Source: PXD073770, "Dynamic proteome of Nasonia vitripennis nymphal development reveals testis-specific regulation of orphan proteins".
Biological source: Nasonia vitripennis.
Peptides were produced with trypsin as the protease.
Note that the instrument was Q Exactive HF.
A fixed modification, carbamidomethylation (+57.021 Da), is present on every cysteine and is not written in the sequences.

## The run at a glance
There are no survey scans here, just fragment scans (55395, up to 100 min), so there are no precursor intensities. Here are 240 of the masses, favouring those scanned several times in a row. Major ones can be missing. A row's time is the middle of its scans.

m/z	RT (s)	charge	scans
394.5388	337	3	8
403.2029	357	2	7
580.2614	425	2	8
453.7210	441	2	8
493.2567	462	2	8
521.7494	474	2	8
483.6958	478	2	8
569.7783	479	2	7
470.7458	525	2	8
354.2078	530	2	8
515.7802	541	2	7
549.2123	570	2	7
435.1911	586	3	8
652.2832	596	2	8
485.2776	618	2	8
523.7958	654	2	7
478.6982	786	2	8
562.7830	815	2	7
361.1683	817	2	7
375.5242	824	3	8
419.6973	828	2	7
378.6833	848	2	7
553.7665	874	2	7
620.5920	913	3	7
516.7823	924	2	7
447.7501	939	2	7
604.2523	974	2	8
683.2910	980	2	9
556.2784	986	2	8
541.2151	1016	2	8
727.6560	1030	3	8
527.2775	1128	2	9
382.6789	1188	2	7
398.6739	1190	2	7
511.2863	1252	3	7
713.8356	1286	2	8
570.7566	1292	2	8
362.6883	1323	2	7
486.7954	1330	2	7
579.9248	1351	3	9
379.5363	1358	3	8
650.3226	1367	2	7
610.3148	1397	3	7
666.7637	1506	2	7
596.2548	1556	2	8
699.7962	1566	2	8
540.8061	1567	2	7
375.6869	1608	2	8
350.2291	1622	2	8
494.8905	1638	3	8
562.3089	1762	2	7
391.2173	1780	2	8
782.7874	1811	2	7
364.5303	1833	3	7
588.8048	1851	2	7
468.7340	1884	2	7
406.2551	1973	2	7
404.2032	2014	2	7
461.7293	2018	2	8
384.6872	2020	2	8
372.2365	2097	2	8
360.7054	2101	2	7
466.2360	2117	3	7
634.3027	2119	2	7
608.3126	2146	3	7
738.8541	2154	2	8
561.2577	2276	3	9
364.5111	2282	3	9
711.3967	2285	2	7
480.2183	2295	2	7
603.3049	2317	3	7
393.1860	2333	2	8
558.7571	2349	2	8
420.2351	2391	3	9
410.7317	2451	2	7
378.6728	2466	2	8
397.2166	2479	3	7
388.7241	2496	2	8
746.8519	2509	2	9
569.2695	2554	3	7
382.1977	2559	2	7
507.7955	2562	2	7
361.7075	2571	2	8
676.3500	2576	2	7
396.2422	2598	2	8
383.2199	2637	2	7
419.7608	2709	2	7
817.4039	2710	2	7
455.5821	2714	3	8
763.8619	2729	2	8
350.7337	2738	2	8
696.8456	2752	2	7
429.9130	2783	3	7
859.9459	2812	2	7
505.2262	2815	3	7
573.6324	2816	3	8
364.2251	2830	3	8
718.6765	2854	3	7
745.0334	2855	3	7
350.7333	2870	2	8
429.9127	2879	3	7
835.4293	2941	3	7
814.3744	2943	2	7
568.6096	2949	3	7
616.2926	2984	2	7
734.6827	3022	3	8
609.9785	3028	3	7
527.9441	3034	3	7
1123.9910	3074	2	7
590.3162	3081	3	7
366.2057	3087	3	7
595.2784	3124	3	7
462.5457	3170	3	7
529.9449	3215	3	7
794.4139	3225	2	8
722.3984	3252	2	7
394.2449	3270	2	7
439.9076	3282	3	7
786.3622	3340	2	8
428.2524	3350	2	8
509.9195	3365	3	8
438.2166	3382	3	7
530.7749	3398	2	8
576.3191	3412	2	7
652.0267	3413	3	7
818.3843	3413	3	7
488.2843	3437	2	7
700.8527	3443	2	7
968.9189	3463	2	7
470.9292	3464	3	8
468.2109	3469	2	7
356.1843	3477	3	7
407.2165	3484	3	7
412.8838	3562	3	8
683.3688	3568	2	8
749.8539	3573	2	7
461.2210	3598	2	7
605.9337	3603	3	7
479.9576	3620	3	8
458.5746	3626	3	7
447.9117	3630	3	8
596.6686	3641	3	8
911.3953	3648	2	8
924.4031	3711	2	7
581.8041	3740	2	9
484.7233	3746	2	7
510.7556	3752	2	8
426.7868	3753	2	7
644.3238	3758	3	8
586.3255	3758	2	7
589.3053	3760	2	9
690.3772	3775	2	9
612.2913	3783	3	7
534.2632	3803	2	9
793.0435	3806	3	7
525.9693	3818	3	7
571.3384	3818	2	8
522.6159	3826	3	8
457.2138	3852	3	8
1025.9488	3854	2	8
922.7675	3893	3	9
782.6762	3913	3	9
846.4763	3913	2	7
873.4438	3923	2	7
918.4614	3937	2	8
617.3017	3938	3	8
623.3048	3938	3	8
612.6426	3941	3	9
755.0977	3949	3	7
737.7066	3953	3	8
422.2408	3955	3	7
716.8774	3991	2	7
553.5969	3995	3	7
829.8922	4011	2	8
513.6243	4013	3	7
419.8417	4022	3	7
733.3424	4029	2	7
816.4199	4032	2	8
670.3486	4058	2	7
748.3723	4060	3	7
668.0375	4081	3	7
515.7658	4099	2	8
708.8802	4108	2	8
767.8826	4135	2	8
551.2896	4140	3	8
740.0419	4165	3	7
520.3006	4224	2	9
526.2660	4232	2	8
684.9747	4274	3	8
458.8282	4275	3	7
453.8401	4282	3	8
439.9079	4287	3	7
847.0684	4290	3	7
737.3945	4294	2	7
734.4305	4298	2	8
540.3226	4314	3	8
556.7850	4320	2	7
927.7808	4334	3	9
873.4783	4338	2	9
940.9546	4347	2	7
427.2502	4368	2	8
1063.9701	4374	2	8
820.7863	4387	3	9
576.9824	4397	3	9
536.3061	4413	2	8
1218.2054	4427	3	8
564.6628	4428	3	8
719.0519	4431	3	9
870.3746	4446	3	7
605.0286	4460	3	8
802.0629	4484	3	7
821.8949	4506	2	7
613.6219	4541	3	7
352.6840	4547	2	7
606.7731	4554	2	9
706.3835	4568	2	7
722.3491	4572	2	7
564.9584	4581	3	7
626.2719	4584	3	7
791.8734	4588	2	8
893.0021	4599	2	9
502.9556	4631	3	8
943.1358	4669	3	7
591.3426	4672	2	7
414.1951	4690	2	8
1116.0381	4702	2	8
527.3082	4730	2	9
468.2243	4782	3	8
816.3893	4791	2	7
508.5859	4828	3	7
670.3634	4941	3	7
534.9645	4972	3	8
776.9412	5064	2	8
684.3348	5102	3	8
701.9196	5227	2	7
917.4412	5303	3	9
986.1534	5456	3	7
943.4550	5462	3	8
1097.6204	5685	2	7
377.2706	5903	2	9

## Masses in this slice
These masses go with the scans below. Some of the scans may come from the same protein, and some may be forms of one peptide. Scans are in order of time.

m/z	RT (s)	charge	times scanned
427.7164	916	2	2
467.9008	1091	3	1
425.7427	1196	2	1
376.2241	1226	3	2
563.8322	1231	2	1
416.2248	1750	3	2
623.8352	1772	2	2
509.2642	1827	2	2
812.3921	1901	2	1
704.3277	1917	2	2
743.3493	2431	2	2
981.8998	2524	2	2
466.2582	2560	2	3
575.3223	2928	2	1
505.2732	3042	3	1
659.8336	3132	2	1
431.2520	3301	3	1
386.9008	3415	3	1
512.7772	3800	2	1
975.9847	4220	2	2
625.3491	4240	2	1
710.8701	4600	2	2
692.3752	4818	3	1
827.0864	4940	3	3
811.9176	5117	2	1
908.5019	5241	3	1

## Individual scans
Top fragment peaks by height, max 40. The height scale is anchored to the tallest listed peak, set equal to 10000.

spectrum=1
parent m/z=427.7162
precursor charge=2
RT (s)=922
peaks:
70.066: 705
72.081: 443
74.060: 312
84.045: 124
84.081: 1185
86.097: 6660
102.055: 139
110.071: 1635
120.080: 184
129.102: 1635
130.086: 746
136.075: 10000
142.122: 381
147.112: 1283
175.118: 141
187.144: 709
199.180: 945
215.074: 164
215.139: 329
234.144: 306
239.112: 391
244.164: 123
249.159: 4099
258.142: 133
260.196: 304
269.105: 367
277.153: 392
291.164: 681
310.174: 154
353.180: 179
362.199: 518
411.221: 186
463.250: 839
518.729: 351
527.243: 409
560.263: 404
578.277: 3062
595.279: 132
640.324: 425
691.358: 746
Labelled peaks: y(1) +K at 147.11; y(2) +S at 234.14; y(3) +G at 291.16; y(4) +A at 362.20; y(5) +T at 463.25; y(6) +D at 578.28; y(7) +L at 691.36; b(2) +YL at 277.15; y(1)-18 at 129.10; y(1)-17 at 130.09; y(6)-18 at 560.26; a(2) at 249.16; Imm-T at 74.06; Imm-K-17 at 84.08; Imm-L/I at 86.10; Imm-Y at 136.08
Proposed peptide: YLDTAGSK
Match probability: 99%

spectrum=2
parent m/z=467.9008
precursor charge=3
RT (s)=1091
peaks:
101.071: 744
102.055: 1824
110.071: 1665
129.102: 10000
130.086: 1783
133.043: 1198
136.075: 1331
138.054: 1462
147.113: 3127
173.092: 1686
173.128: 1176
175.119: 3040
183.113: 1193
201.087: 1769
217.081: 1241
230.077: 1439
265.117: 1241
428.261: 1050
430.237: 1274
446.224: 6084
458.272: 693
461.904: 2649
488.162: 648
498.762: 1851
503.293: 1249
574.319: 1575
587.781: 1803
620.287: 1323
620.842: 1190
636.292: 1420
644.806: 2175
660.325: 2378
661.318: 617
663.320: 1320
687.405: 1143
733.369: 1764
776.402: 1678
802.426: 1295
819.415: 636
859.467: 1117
Labelled peaks: y(1) +K at 147.11; y(4) +PSD at 446.22; y(5) +K at 574.32; y(6) +L at 687.41; y(7) +D at 802.43; y(10)(2+) +DEQ at 587.78; y(11)(2+) +N at 644.81; y(1)-18 at 129.10; y(1)-17 at 130.09; y(11)-17(2+) at 636.29; p-18(3+) at 461.90; int(DEQD) at 488.16; Imm-Q at 101.07; Imm-E at 102.06
Proposed peptide: INDEQDLKPSDK
Match probability: 99%

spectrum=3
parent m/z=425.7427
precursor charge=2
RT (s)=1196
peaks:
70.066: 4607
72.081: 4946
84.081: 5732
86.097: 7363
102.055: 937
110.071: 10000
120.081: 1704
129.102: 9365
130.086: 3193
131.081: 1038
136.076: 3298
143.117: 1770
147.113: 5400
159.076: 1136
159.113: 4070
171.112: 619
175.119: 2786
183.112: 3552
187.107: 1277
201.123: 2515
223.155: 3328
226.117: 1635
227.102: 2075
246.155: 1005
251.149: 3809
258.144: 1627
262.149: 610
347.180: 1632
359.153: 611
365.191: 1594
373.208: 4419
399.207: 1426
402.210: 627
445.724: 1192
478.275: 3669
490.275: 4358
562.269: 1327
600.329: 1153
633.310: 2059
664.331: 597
Labelled peaks: y(1) +K at 147.11; y(3) +PE at 373.21; y(5) +NL at 600.33; b(2) +HL at 251.15; b(3) +N at 365.19; b(4) +L at 478.28; y(1)-18 at 129.10; y(1)-17 at 130.09; y(2)-18 at 258.14; b(3)-18 at 347.18; a(2) at 223.16; int(PE) at 227.10; Imm-P at 70.07; Imm-K-17 at 84.08; Imm-L/I at 86.10; Imm-E at 102.06; Imm-H at 110.07
Proposed peptide: HLNLPEK
Match probability: 98%

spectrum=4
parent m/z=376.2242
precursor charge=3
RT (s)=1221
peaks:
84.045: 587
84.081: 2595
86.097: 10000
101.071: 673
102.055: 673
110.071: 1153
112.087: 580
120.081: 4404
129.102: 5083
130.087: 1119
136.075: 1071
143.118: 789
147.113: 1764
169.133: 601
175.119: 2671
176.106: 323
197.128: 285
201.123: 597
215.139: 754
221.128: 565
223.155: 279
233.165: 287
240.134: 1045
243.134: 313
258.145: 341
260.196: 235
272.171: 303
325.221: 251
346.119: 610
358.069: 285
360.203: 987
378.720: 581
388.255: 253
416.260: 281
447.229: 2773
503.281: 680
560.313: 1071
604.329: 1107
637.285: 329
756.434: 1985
Labelled peaks: y(1) +R at 175.12; y(4) +SGQ at 447.23; y(5) +L at 560.31; y(7) +PV at 756.43; y(7)(2+) at 378.72; b(2) +IE at 243.13; a(2) at 215.14; int(PV-28) at 169.13; int(PV) at 197.13; int(LS) at 201.12; int(EK-18) at 240.13; int(EK) at 258.15; int(KPV) at 325.22; Imm-E-18 at 84.05; Imm-K-17 at 84.08; Imm-L/I at 86.10; Imm-Q at 101.07; Imm-E at 102.06; Imm-R-17 at 112.09
Proposed peptide: IEKPVLSGQR
Match probability: 99%

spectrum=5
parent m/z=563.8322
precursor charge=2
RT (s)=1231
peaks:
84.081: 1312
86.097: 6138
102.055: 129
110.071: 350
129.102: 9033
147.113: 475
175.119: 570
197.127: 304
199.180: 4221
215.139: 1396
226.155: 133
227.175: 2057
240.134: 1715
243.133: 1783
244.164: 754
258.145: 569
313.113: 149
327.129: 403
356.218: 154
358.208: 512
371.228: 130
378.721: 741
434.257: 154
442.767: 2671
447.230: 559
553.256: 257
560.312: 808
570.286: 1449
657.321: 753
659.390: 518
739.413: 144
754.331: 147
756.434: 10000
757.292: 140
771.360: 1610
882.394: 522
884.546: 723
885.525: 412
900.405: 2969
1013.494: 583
The same neutral mass as scan 4, at another charge and at about the same time. Shared peaks include that scan's b(2), y(1), y(4), y(5), y(7) and y(7)(2+).
Labelled peaks: y(1) +R at 175.12; y(4) +SGQ at 447.23; y(5) +L at 560.31; y(7) +PV at 756.43; y(7)(2+) at 378.72; y(8)(2+) +K at 442.77; b(2) +IE at 243.13; b(3) +K at 371.23; y(7)-17 at 739.41; y(8)-17(2+) at 434.26; a(2) at 215.14; int(PV) at 197.13; int(KP) at 226.16; int(EK-18) at 240.13; int(EK) at 258.15; Imm-K-17 at 84.08; Imm-L/I at 86.10; Imm-E at 102.06
Proposed peptide: IEKPVLSGQR
Match probability: 99%
Probable second peptide in the scan: ILENSPDNPK, charge 2, m/z 563.79; its peaks: y(1) at 147.11; b(2) at 227.18; y(2) at 244.16; b(3) at 356.22; y(3) at 358.21; y(5) at 570.29; y(6) at 657.32; y(7) at 771.36; y(8) at 900.41; y(9) at 1013.49

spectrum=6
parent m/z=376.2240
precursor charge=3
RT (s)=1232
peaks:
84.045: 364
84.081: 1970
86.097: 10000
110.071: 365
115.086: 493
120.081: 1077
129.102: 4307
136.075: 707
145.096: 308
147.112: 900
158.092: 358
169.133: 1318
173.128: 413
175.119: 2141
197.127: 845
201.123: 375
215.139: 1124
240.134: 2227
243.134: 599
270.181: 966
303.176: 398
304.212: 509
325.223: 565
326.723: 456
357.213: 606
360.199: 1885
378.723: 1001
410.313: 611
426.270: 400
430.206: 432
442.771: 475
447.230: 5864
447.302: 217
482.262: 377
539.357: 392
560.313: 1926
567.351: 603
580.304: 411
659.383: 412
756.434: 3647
The same neutral mass as scan 5, at another charge and at about the same time. Shared peaks include that scan's b(2), y(1), y(4), y(5), y(7), y(7)(2+) and y(8)(2+).
Labelled peaks: y(1) +R at 175.12; y(2) +Q at 303.18; y(3) +G at 360.20; y(4) +S at 447.23; y(5) +L at 560.31; y(6) +V at 659.38; y(7) +P at 756.43; y(7)(2+) at 378.72; y(8)(2+) +K at 442.77; b(2) +IE at 243.13; b(5) +KPV at 567.35; y(1)-17 at 158.09; y(4)-17 at 430.21; a(2) at 215.14; a(5) at 539.36; int(PV-28) at 169.13; int(LS-28) at 173.13; int(PV) at 197.13; int(LS) at 201.12; int(KPV) at 325.22; int(VLSG) at 357.21; Imm-E-18 at 84.05; Imm-K-17 at 84.08; Imm-L/I at 86.10
Proposed peptide: IEKPVLSGQR
Match probability: 99%

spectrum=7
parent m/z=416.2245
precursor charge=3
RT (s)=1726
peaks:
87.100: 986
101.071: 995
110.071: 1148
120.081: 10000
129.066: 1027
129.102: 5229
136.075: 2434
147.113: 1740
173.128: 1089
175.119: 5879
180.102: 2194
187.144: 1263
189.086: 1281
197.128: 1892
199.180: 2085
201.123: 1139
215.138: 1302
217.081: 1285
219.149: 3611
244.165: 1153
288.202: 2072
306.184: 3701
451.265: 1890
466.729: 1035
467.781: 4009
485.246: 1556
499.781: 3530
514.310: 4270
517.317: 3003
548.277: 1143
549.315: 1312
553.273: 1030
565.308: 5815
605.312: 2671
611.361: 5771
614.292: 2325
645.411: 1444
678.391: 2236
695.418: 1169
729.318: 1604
Labelled peaks: y(1) +R at 175.12; y(4) +PNK at 514.31; y(5) +P at 611.36; y(5)(2+) at 306.18; b(2)-64 at 197.13; Imm-F at 120.08
Proposed peptide: LM[Oxidation]EFVPPNKR
Match probability: 90%

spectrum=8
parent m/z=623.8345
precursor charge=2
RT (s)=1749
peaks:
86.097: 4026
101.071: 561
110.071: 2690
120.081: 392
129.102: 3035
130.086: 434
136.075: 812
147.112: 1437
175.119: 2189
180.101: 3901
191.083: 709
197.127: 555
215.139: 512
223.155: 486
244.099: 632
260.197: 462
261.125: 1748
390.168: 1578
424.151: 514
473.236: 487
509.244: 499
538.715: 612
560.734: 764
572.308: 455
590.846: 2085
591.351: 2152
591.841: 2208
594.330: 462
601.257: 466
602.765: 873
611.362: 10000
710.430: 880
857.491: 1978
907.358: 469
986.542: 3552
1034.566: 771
Labelled peaks: y(1) +R at 175.12; y(5) at 611.36; y(6) +V at 710.43; y(7) +F at 857.49; y(8) +E at 986.54; b(2) +LM[Oxidation] at 261.13; b(3) +E at 390.17; y(5)-17 at 594.33; b(2)-64 at 197.13; b(4)-64 at 473.24; b(5)-64 at 572.31; int(M[Oxidation]EF) at 424.15; Imm-L/I at 86.10; Imm-F at 120.08
Proposed peptide: LM[Oxidation]EFVPPNKR
Match probability: 99%

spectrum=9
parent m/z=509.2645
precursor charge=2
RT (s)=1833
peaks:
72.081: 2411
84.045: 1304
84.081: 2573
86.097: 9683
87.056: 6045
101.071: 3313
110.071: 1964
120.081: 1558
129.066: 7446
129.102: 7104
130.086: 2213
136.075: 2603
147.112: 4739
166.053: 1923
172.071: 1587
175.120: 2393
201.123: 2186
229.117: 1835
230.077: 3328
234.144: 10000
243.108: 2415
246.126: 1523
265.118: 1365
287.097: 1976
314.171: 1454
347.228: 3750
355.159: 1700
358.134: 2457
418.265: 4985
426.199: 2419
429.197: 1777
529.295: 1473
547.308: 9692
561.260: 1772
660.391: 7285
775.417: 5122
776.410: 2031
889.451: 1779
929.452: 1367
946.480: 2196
Labelled peaks: y(1) +K at 147.11; y(2) +S at 234.14; y(3) +I at 347.23; y(4) +A at 418.27; y(5) +E at 547.31; y(6) +L at 660.39; y(7) +D at 775.42; y(8) +N at 889.45; y(9) +G at 946.48; b(2) +AG at 129.07; b(3) +N at 243.11; b(4) +D at 358.13; y(1)-18 at 129.10; y(1)-17 at 130.09; y(5)-18 at 529.30; y(9)-17 at 929.45; a(2) at 101.07; int(GN) at 172.07; int(IS) at 201.12; int(DL) at 229.12; int(ND) at 230.08; int(GND) at 287.10; int(LEA) at 314.17; int(DLEA) at 429.20; Imm-E-18 at 84.05; Imm-K-17 at 84.08; Imm-L/I at 86.10; Imm-N at 87.06
Proposed peptide: AGNDLEAISK
Match probability: 99%

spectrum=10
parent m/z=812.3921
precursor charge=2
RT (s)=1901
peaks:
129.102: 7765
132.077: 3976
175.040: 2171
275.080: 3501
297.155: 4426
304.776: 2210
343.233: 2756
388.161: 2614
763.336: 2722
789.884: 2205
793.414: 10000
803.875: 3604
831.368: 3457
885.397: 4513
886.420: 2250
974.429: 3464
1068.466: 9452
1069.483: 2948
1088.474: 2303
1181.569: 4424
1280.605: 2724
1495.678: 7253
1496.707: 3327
Labelled peaks: y(7) at 793.41; y(9) +CD at 1068.47; y(10) +L at 1181.57; y(13) +GEQ at 1495.68; b(7) at 831.37; b(3)-18 at 297.16; p-17(2+) at 803.88
Proposed peptide: KGEQLCDTYGPTVR
Match probability: 90%
Probable second peptide in the scan: NCIYDPQAPCKNPNPCGSNTK, charge 3, m/z 812.36; its peaks: b(2) at 275.08; b(3) at 388.16; y(7) at 763.34; y(9) at 974.43; y(10) at 1088.47

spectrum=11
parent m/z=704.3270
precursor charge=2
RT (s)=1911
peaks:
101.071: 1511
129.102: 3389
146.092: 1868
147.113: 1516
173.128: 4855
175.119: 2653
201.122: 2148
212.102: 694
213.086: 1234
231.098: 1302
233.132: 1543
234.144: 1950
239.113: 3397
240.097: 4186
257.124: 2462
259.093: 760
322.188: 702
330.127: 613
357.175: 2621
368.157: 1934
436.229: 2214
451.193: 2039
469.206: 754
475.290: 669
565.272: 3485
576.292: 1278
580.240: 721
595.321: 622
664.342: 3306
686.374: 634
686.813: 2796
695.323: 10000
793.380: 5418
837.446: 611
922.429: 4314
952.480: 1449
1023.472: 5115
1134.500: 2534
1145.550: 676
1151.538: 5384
Labelled peaks: y(1) +R at 175.12; y(2) +F at 322.19; y(3) +N at 436.23; y(4) +E at 565.27; y(5) +V at 664.34; y(6) +E at 793.38; y(7) +E at 922.43; y(8) +T at 1023.47; y(9) +Q at 1151.54; b(2) +QQ at 257.12; y(9)-17 at 1134.50; b(2)-18 at 239.11; b(2)-17 at 240.10; b(3)-17 at 368.16; b(4)-17 at 469.21; a(1) at 101.07; p-18(2+) at 695.32; int(TE-18) at 213.09; int(TE) at 231.10; int(EE) at 259.09
Proposed peptide: QQQTEEVENFR
Match probability: 99%

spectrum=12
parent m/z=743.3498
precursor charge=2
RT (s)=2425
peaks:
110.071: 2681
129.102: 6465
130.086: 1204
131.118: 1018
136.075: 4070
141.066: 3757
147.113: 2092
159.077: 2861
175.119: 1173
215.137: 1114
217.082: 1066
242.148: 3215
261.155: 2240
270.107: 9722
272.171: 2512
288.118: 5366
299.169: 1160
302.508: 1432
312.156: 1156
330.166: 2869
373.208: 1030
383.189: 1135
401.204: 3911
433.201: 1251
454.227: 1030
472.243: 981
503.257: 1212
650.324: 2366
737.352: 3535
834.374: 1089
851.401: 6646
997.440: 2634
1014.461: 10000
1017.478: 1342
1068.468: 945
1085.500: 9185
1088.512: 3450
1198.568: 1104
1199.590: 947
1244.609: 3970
Labelled peaks: y(1) +K at 147.11; y(2) +N at 261.16; y(4) +NQ at 503.26; y(5) +F at 650.32; y(6) +S at 737.35; y(7) +N at 851.40; y(8) +Y at 1014.46; y(9) +A at 1085.50; y(10) +L at 1198.57; b(2) +AS at 159.08; b(3) +E at 288.12; b(4) +L at 401.20; b(5) +A at 472.24; y(1)-18 at 129.10; y(1)-17 at 130.09; y(7)-17 at 834.37; y(8)-17 at 997.44; y(9)-17 at 1068.47; b(2)-18 at 141.07; b(3)-18 at 270.11; b(4)-18 at 383.19; b(5)-18 at 454.23; a(4) at 373.21; int(SE) at 217.08; int(SEL-18) at 312.16; int(SEL) at 330.17; Imm-Y at 136.08
Proposed peptide: ASELAYNSFNQNK
Match probability: 99%

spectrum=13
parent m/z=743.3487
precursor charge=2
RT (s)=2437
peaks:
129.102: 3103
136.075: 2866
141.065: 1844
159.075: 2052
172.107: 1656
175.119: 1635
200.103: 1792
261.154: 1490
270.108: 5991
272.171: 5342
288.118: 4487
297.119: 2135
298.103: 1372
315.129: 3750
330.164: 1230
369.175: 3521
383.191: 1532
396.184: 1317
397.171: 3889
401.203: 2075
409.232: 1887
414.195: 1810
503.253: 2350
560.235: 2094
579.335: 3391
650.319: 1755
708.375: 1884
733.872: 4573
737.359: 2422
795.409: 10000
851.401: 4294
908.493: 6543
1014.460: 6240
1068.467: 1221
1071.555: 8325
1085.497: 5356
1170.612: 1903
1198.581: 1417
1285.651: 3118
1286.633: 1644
Same precursor as scan 12 and at about the same time. Recurring here: scan 12's y(2), y(4), y(5), y(6), y(7), y(8), y(9) and y(10).
Labelled peaks: y(2) +NK at 261.15; y(4) +NQ at 503.25; y(5) +F at 650.32; y(6) +S at 737.36; y(7) +N at 851.40; y(8) +Y at 1014.46; y(9) +A at 1085.50; y(10) +L at 1198.58; b(2) +AS at 159.08; b(3) +E at 288.12; b(4) +L at 401.20; y(1)-18 at 129.10; y(9)-17 at 1068.47; b(2)-18 at 141.07; b(3)-18 at 270.11; b(4)-18 at 383.19; int(SEL) at 330.16; Imm-Y at 136.08
Proposed peptide: ASELAYNSFNQNK
Match probability: 99%
Probable second peptide in the scan: QADVYISEGLHPR, charge 2, m/z 742.88; its peaks: y(1) at 175.12; b(2) at 200.10; y(2) at 272.17; b(3) at 315.13; y(3) at 409.23; b(4) at 414.20; y(5) at 579.34; y(6) at 708.38; y(7) at 795.41; y(8) at 908.49; y(9) at 1071.56; y(11) at 1285.65

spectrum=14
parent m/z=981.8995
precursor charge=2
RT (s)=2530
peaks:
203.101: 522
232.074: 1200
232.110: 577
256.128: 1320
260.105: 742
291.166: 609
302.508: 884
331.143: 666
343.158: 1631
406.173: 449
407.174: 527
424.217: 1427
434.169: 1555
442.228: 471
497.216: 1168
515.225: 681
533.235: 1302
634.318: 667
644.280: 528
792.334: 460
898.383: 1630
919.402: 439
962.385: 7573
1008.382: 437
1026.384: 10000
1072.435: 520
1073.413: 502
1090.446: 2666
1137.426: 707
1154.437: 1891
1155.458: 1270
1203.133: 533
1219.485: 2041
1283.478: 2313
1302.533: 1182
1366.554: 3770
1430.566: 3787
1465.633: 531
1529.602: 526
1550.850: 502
Labelled peaks: y(8) at 1026.38; y(9) +Q at 1154.44; y(10) +E at 1283.48; y(12) +VF at 1529.60; b(2) +TT at 203.10; b(4) +AC at 434.17; b(5) +V at 533.24; y(8)-64 at 962.39; y(8)-18 at 1008.38; y(9)-64 at 1090.45; y(9)-17 at 1137.43; y(10)-64 at 1219.49; y(11)-64 at 1366.55; b(3)-18 at 256.13; b(5)-18 at 515.23; b(8)-18 at 919.40; a(4) at 406.17; int(AC) at 232.07; int(CV-28) at 232.11; int(CV) at 260.11; int(ACV) at 331.14; int(CVF) at 407.17
Proposed peptide: TTACVFEQPEDM[Oxidation]ESM[Oxidation]R
Match probability: 90%

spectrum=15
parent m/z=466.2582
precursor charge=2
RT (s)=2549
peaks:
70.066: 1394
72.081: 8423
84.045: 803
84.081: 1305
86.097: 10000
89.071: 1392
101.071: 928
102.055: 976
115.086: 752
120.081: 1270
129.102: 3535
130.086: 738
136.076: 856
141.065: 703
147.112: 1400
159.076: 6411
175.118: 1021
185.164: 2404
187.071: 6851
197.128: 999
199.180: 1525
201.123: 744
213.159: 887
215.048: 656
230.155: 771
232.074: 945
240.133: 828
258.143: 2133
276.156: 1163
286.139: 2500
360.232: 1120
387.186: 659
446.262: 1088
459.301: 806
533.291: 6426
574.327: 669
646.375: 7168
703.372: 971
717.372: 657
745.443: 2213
Labelled peaks: y(1) +K at 147.11; y(2) +E at 276.16; y(4) +GL at 446.26; y(5) +S at 533.29; y(6) +I at 646.38; y(7) +V at 745.44; b(2) +DA at 187.07; b(3) +V at 286.14; y(1)-18 at 129.10; y(1)-17 at 130.09; a(2) at 159.08; a(3) at 258.14; int(VI-28) at 185.16; int(IS) at 201.12; int(VI) at 213.16; int(SGLE) at 387.19; Imm-V at 72.08; Imm-E-18 at 84.05; Imm-K-17 at 84.08; Imm-L/I at 86.10; Imm-E at 102.06
Proposed peptide: DAVISGLEK
Match probability: 99%

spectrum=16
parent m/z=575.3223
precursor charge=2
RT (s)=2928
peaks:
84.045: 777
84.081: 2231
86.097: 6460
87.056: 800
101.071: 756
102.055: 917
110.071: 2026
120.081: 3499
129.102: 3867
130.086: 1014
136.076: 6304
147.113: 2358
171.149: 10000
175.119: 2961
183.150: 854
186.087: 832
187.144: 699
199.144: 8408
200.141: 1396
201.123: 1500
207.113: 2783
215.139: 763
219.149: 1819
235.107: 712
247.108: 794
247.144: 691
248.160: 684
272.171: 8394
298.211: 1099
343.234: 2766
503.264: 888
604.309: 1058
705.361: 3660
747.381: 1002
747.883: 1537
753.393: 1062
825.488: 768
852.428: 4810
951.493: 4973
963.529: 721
Labelled peaks: y(1) +K at 147.11; y(3) +PV at 343.23; y(4) +C at 503.26; y(5) +T at 604.31; y(6) +T at 705.36; y(7) +F at 852.43; y(8) +V at 951.49; b(2) +VV at 199.14; b(3) +V at 298.21; y(1)-18 at 129.10; y(1)-17 at 130.09; a(2) at 171.15; int(VF-28) at 219.15; int(VF) at 247.14; Imm-K-17 at 84.08; Imm-F at 120.08
Proposed peptide: VVVFTTCPVK
Match probability: 99%

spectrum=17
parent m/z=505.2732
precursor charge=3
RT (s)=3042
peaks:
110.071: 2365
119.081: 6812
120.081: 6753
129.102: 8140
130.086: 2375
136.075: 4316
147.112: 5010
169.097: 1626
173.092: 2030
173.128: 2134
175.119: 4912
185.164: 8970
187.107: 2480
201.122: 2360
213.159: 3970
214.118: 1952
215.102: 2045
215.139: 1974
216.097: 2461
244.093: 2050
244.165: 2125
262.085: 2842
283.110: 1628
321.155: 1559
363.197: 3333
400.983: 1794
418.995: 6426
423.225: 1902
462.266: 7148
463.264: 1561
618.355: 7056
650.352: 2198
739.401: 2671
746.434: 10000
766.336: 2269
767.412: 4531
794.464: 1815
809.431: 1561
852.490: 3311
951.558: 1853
Labelled peaks: y(1) +K at 147.11; y(6) at 739.40; y(7) +I at 852.49; y(8) +V at 951.56; y(12)(2+) at 650.35; b(2) +VD at 215.10; y(1)-18 at 129.10; y(1)-17 at 130.09; a(2) at 187.11; Imm-H at 110.07; Imm-F at 120.08
Proposed peptide: VDSGGFVIEHVQVK
Match probability: 90%

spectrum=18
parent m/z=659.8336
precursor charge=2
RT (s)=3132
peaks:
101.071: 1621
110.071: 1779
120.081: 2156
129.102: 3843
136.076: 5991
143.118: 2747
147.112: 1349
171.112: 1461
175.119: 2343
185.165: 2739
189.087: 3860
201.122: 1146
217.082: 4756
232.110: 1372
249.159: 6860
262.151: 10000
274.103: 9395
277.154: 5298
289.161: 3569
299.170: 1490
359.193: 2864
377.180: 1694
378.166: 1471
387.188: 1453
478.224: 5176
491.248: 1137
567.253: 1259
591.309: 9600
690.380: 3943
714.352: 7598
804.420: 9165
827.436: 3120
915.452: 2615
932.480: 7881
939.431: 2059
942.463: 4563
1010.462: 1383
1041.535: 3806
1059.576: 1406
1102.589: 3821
Labelled peaks: y(1) +R at 175.12; y(2) +S at 262.15; y(3) +D at 377.18; y(4) +T at 478.22; y(5) +L at 591.31; y(6) +V at 690.38; y(7) +N at 804.42; y(8) +Q at 932.48; y(10) +GL at 1102.59; b(2) +SE at 217.08; b(3) +G at 274.10; b(4) +L at 387.19; y(8)-17 at 915.45; a(2) at 189.09; a(4) at 359.19; int(GL-28) at 143.12; int(GL) at 171.11; int(GLQ) at 299.17; Imm-Q at 101.07
Proposed peptide: SEGLQNVLTDSR
Match probability: 99%
Probable second peptide in the scan: IYVDLPNEQAR, charge 2, m/z 659.34; its peaks: b(2) at 277.15; b(4) at 491.25; y(6) at 714.35; y(7) at 827.44; y(8) at 942.46; y(9) at 1041.54

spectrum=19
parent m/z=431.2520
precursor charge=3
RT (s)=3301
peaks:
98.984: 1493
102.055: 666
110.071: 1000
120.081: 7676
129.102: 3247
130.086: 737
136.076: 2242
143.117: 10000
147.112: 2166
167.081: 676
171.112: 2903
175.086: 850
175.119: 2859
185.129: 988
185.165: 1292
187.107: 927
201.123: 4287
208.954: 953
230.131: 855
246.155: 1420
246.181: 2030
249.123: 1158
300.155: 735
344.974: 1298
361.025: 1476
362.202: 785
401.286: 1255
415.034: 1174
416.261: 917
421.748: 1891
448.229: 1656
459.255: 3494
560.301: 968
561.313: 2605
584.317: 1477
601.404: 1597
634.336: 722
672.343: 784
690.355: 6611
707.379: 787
Labelled peaks: y(1) +K at 147.11; y(3) +SQ at 362.20; y(4) +P at 459.26; y(4)(2+) at 230.13; y(5) +T at 560.30; y(1)-18 at 129.10; y(1)-17 at 130.09; Imm-F at 120.08
Proposed peptide: LKFPVFTPSQK
Match probability: 99%

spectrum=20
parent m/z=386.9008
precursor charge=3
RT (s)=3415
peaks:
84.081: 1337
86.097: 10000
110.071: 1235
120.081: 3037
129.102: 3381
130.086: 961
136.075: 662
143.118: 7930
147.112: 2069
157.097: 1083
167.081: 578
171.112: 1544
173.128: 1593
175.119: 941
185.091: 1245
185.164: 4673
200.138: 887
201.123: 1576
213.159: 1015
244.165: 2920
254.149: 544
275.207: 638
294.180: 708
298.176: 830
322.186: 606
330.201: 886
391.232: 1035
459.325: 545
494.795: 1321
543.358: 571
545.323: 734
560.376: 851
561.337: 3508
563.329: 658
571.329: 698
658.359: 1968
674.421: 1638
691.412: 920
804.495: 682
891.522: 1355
Labelled peaks: y(1) +K at 147.11; y(2) +K at 275.21; y(4) +AL at 459.33; y(5) +T at 560.38; y(6) +M at 691.41; y(7) +L at 804.50; y(8) +S at 891.52; y(9)(2+) +P at 494.80; y(9)(3+) at 330.20; b(2) +GL at 171.11; y(1)-18 at 129.10; y(1)-17 at 130.09; y(5)-17 at 543.36; a(2) at 143.12; int(PS-28) at 157.10; int(PS-18) at 167.08; int(SL-28) at 173.13; int(PS) at 185.09; int(SL) at 201.12; int(LPS) at 298.18; Imm-K-17 at 84.08; Imm-L/I at 86.10
Proposed peptide: GLPSLMTALKK
Match probability: 99%

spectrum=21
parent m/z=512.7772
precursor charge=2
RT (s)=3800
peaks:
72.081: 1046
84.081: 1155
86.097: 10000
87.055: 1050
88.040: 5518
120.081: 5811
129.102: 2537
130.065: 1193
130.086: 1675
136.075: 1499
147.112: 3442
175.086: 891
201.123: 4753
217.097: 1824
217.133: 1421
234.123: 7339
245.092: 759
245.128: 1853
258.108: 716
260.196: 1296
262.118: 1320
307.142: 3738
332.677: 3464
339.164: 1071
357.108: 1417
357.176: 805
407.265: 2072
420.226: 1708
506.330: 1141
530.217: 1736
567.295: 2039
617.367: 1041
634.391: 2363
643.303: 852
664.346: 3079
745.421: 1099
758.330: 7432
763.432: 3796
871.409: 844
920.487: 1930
Labelled peaks: y(1) +K at 147.11; y(2) +L at 260.20; y(3) +F at 407.27; y(4) +V at 506.33; y(5) +Q at 634.39; y(6) +E at 763.43; b(2) +NF at 262.12; y(1)-18 at 129.10; y(1)-17 at 130.09; y(5)-17 at 617.37; y(6)-18 at 745.42; b(2)-17 at 245.09; a(1) at 87.06; a(2) at 234.12; int(EQ) at 258.11; int(EQV-18) at 339.16; int(EQV) at 357.18; Imm-V at 72.08; Imm-K-17 at 84.08; Imm-L/I at 86.10; Imm-F at 120.08
Proposed peptide: NFEQVFLK
Match probability: 99%

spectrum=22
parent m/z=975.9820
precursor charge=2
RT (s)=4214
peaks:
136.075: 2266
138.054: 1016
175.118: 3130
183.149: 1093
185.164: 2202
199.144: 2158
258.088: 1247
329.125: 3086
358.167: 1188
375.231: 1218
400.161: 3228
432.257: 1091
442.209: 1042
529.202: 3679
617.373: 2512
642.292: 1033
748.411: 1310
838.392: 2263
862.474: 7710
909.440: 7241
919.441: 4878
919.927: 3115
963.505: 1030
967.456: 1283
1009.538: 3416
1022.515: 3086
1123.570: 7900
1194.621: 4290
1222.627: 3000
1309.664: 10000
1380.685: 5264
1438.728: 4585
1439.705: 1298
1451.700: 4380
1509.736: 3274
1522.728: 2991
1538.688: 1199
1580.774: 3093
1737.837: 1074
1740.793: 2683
Labelled peaks: y(1) +R at 175.12; y(4) +SIG at 432.26; y(7) +YNE at 838.39; y(8) +A at 909.44; y(9) +I at 1022.52; y(10) +T at 1123.57; y(11) +V at 1222.63; y(12) +S at 1309.66; y(13) +E at 1438.73; y(14) +A at 1509.74; y(15) +A at 1580.77; y(16) +C at 1740.79; y(17)(2+) +P at 919.44; b(4) at 442.21; b(6) +AE at 642.29; a(2) at 183.15; p-17(2+) at 967.46; int(PC) at 258.09; int(PCA) at 329.13; int(PCAA) at 400.16; int(PCAAE) at 529.20; Imm-Y at 136.08
Proposed peptide: IPCAAESVTIAYNESIGR
Match probability: 99%

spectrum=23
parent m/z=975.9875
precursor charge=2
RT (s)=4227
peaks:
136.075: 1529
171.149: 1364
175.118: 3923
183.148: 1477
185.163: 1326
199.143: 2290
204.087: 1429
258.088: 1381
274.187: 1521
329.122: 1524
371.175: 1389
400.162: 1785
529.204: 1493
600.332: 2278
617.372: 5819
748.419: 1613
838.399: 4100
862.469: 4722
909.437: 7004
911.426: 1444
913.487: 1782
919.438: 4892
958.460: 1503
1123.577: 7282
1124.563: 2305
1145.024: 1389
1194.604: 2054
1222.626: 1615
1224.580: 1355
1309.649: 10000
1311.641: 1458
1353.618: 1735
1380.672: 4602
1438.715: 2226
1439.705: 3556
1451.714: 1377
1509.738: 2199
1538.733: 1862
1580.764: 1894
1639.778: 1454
The same precursor as scan 22 and at about the same time. The peaks in common include scan 22's y(8), y(10), y(11), y(12), y(13), y(14), y(15) and y(17)(2+).
Labelled peaks: y(1) +R at 175.12; y(7) at 838.40; y(8) +A at 909.44; y(10) +TI at 1123.58; y(11) +V at 1222.63; y(12) +S at 1309.65; y(13) +E at 1438.72; y(14) +A at 1509.74; y(15) +A at 1580.76; y(17)(2+) +PC at 919.44; b(3) +IPC at 371.18; b(9)-18 at 911.43; a(2) at 183.15; int(PC) at 258.09; int(PCAA) at 400.16; int(PCAAE) at 529.20; Imm-Y at 136.08
Proposed peptide: IPCAAESVTIAYNESIGR
Match probability: 99%

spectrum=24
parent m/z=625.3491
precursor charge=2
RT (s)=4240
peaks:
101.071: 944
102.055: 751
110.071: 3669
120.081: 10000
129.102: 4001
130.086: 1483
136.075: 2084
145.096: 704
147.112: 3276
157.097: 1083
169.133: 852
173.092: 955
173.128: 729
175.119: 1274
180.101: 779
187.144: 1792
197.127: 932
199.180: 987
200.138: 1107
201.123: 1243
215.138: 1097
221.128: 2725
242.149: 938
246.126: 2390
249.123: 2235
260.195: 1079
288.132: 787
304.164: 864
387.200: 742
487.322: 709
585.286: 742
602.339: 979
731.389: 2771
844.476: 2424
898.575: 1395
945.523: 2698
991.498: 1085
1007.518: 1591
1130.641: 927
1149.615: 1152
Labelled peaks: y(1) +K at 147.11; y(2) +I at 260.20; y(4) +NI at 487.32; y(6) +ED at 731.39; y(7) +I at 844.48; y(8) +T at 945.52; y(10) +GF at 1149.62; b(2) +VG at 157.10; b(3) +F at 304.16; y(1)-17 at 130.09; b(4)-18 at 387.20; a(2) at 129.10; int(TI-28) at 187.14; int(TI-18) at 197.13; int(TI) at 215.14; int(FT-28) at 221.13; int(FT) at 249.12; Imm-E at 102.06; Imm-F at 120.08
Proposed peptide: VGFTIEDNIIK as its M+1 isotope
Match probability: 99%

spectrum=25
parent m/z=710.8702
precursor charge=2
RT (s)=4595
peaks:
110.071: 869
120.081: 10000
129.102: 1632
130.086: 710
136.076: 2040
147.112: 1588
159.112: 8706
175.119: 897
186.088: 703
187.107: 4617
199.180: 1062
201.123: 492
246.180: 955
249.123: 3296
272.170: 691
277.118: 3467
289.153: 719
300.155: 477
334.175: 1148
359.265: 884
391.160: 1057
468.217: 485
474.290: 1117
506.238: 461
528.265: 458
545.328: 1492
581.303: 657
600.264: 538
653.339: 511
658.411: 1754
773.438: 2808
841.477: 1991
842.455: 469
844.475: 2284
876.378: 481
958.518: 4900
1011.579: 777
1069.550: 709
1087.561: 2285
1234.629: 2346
Labelled peaks: y(1) +K at 147.11; y(2) +V at 246.18; y(3) +I at 359.27; y(4) +D at 474.29; y(5) +A at 545.33; y(6) +L at 658.41; y(7) +D at 773.44; y(8) +A at 844.48; y(9) +N at 958.52; y(10) +E at 1087.56; y(11) +F at 1234.63; b(2) +SV at 187.11; b(3) +F at 334.18; y(1)-18 at 129.10; y(1)-17 at 130.09; y(10)-18 at 1069.55; a(2) at 159.11; int(NA) at 186.09; int(FE-28) at 249.12; int(FE) at 277.12; int(ADL) at 300.16; int(FEN) at 391.16; Imm-F at 120.08
Proposed peptide: SVFENADLADIVK
Match probability: 99%

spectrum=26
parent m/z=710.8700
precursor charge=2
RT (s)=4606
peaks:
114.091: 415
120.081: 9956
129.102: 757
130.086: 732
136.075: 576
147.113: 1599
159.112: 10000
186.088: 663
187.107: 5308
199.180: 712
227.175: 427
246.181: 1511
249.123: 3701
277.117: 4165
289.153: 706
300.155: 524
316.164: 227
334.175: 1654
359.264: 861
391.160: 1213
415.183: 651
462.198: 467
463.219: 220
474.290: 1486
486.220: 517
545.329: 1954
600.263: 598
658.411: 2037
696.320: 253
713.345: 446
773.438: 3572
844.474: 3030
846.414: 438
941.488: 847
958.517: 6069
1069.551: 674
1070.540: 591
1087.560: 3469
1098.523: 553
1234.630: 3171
Same precursor as scan 25 and at about the same time. Shared peaks include scan 25's y(4), y(5), y(6), y(7), y(8), y(9), y(10) and y(11).
Labelled peaks: y(1) +K at 147.11; y(2) +V at 246.18; y(3) +I at 359.26; y(4) +D at 474.29; y(5) +A at 545.33; y(6) +L at 658.41; y(7) +D at 773.44; y(8) +A at 844.47; y(9) +N at 958.52; y(10) +E at 1087.56; y(11) +F at 1234.63; b(2) +SV at 187.11; b(3) +F at 334.18; b(4) +E at 463.22; y(1)-18 at 129.10; y(1)-17 at 130.09; y(9)-17 at 941.49; y(10)-18 at 1069.55; y(10)-17 at 1070.54; b(3)-18 at 316.16; a(2) at 159.11; int(NA) at 186.09; int(FE-28) at 249.12; int(FE) at 277.12; int(ADL) at 300.16; int(FEN) at 391.16; int(DLAD) at 415.18; int(FENA) at 462.20; Imm-F at 120.08
Proposed peptide: SVFENADLADIVK
Match probability: 99%

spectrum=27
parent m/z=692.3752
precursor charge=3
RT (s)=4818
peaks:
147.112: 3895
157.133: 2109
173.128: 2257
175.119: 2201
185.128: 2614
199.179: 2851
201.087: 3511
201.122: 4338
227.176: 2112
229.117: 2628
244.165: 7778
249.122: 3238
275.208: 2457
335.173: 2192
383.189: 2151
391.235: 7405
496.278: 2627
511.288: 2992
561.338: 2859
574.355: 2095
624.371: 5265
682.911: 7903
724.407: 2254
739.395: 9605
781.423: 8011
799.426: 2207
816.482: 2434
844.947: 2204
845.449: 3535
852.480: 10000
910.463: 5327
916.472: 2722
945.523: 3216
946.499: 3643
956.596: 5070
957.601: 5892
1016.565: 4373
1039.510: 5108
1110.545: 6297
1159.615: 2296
Labelled peaks: y(1) +K at 147.11; y(2) +P at 244.17; y(3) +F at 391.24; y(5) +AV at 561.34; y(6) +Y at 724.41; y(7) +G at 781.42; y(8) +E at 910.46; y(9) +E at 1039.51; y(10) +A at 1110.55; b(2) +DI at 229.12; b(5) +KPG at 511.29; b(7) +EV at 739.40; b(8) +I at 852.48; b(17)(2+) at 916.47; a(2) at 201.12; int(IA-28) at 157.13; int(IA) at 185.13; int(II-28) at 199.18; int(AE) at 201.09; int(II) at 227.18; int(PGEV) at 383.19; int(PGEVI) at 496.28
Proposed peptide: DIKPGEVIIAEEGYAVFPK
Match probability: 99%

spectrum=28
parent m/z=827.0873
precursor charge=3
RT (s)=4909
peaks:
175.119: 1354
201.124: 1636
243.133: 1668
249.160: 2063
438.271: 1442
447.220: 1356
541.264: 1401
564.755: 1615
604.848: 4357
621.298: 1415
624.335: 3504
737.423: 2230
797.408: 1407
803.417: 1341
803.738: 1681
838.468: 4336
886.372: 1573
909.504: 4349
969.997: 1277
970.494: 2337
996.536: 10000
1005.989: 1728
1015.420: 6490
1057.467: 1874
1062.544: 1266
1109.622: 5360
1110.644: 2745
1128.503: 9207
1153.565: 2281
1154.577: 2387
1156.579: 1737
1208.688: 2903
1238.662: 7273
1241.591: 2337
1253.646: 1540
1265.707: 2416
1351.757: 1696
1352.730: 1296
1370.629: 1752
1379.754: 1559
Labelled peaks: y(3) +YKK at 438.27; y(5) +GE at 624.34; y(6) +L at 737.42; y(7) +T at 838.47; y(8) +A at 909.50; y(9) +S at 996.54; y(10) +L at 1109.62; y(11) +E at 1238.66; y(12) +I at 1351.76; y(17)(2+) at 970.00; b(6) at 541.26; b(9) +TED at 886.37; b(10) +E at 1015.42; b(11) +L at 1128.50; b(12) +I at 1241.59; b(13) +E at 1370.63; int(VT) at 201.12; int(EL) at 243.13; y(17)(2+) isotope at 970.49
Proposed peptide: APGSEVTEDELIELSATLGEYKK
Match probability: 95%

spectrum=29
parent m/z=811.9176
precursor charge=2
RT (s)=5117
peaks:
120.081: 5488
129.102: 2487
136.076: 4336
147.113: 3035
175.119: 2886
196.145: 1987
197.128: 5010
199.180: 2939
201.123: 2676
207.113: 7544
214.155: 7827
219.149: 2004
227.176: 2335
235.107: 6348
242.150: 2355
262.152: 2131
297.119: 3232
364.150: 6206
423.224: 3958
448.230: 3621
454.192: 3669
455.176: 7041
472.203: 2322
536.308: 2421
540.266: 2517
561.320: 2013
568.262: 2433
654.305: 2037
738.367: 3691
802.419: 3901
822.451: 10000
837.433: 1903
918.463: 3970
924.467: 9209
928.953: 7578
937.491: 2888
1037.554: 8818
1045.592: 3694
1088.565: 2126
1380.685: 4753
Labelled peaks: y(1) +K at 147.11; y(3) +FE at 423.22; y(4) +I at 536.31; y(6) +SD at 738.37; y(7) +V at 837.43; y(8) +S at 924.47; y(9) +L at 1037.55; y(12) +DDI at 1380.69; b(2) +QI at 242.15; b(4) +DD at 472.20; y(1)-18 at 129.10; b(4)-18 at 454.19; b(4)-17 at 455.18; b(5)-17 at 568.26; a(2) at 214.16; p-18(2+) at 802.42; int(IL-28) at 199.18; int(LS) at 201.12; int(IL) at 227.18; Imm-F at 120.08
Proposed peptide: QIDDILSVSDIFEK as its M+1 isotope
Match probability: 99%

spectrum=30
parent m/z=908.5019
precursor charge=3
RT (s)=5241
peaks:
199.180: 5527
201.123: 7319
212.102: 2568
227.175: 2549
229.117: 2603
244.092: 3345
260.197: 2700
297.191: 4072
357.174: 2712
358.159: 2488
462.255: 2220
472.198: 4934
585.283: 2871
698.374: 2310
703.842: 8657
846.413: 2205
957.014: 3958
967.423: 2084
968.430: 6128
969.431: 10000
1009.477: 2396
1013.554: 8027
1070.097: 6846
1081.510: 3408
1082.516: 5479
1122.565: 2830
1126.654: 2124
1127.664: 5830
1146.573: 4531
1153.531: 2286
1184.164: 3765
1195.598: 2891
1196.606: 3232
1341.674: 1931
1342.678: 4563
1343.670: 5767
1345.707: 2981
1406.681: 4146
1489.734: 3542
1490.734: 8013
Labelled peaks: y(2) +LK at 260.20; y(4) +SD at 462.26; y(10) at 1127.66; y(17)(2+) at 957.01; y(18)(2+) +L at 1013.55; y(19)(2+) +L at 1070.10; y(20)(2+) +L at 1126.65; y(21)(2+) +D at 1184.16; b(2) +DL at 229.12; b(3) +Q at 357.17; b(4) +D at 472.20; b(5) +L at 585.28; b(6) +L at 698.37; a(2) at 201.12
Proposed peptide: DLQDLLLDDLADQKPIKDIVSDLK
Match probability: 90%

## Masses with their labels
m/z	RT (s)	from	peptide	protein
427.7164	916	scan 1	YLDTAGSK	W2 domain-containing protein (A0A7M7LUF7)
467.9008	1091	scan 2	INDEQDLKPSDK	SET and MYND domain-containing protein 4 (A0A7M7H9F3)
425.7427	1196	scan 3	HLNLPEK	SET and MYND domain-containing protein 4 (A0A7M7H9F3)
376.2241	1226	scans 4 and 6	IEKPVLSGQR	W2 domain-containing protein (A0A7M7LUF7)
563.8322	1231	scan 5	IEKPVLSGQR	W2 domain-containing protein (A0A7M7LUF7)
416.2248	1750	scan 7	LM[Oxidation]EFVPPNKR	W2 domain-containing protein (A0A7M7LUF7)
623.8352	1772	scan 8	LM[Oxidation]EFVPPNKR	W2 domain-containing protein (A0A7M7LUF7)
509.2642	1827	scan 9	AGNDLEAISK	W2 domain-containing protein (A0A7M7LUF7)
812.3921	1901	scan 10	KGEQLCDTYGPTVR	SET and MYND domain-containing protein 4 (A0A7M7H9F3)
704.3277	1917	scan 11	QQQTEEVENFR	Luciferin 4-monooxygenase (A0A7M7LKS2)
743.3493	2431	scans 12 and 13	ASELAYNSFNQNK	SET and MYND domain-containing protein 4 (A0A7M7H9F3)
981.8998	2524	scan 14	TTACVFEQPEDM[Oxidation]ESM[Oxidation]R	W2 domain-containing protein (A0A7M7LUF7)
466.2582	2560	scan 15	DAVISGLEK	W2 domain-containing protein (A0A7M7LUF7)
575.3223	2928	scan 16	VVVFTTCPVK	SET and MYND domain-containing protein 4 (A0A7M7H9F3)
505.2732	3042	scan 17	VDSGGFVIEHVQVK	Luciferin 4-monooxygenase (A0A7M7LKS2)
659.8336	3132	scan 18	SEGLQNVLTDSR	SET and MYND domain-containing protein 4 (A0A7M7H9F3)
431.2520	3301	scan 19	LKFPVFTPSQK	SET and MYND domain-containing protein 4 (A0A7M7H9F3)
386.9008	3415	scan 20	GLPSLMTALKK	W2 domain-containing protein (A0A7M7LUF7)
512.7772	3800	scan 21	NFEQVFLK	W2 domain-containing protein (A0A7M7LUF7)
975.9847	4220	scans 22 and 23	IPCAAESVTIAYNESIGR	SET and MYND domain-containing protein 4 (A0A7M7H9F3)
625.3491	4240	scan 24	VGFTIEDNIIK as its M+1 isotope	Luciferin 4-monooxygenase (A0A7M7LKS2)
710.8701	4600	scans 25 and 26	SVFENADLADIVK	W2 domain-containing protein (A0A7M7LUF7)
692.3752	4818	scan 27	DIKPGEVIIAEEGYAVFPK	SET and MYND domain-containing protein 4 (A0A7M7H9F3)
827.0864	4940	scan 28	APGSEVTEDELIELSATLGEYKK	Luciferin 4-monooxygenase (A0A7M7LKS2)
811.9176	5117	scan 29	QIDDILSVSDIFEK as its M+1 isotope	SET and MYND domain-containing protein 4 (A0A7M7H9F3)
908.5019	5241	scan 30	DLQDLLLDDLADQKPIKDIVSDLK	W2 domain-containing protein (A0A7M7LUF7)

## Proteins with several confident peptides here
- Scans 1, 4, 5, 6, 7, 8, 9, 14, 15, 20, 21, 25, 26 and 30: 10 peptides of W2 domain-containing protein (100115368, A0A7M7LUF7). These scans cover residues 5-14, 33-59, 95-118, 200-210, 217-226, 233-245 and 258-281 of its 420 residues.
- Scans 2, 3, 10, 12, 13, 16, 18, 19, 22, 23, 27 and 29: 10 peptides of SET and MYND domain-containing protein 4 (A0A7M7H9F3). These scans cover residues 21-34, 105-111, 142-153, 170-198, 205-223, 302-313, 465-488 and 562-574 of its 607 residues.
- Scans 11, 17, 24 and 28: 4 peptides of Luciferin 4-monooxygenase (100678103, A0A7M7LKS2). These scans cover residues 10-20, 175-185, 357-370 and 486-508 of its 542 residues.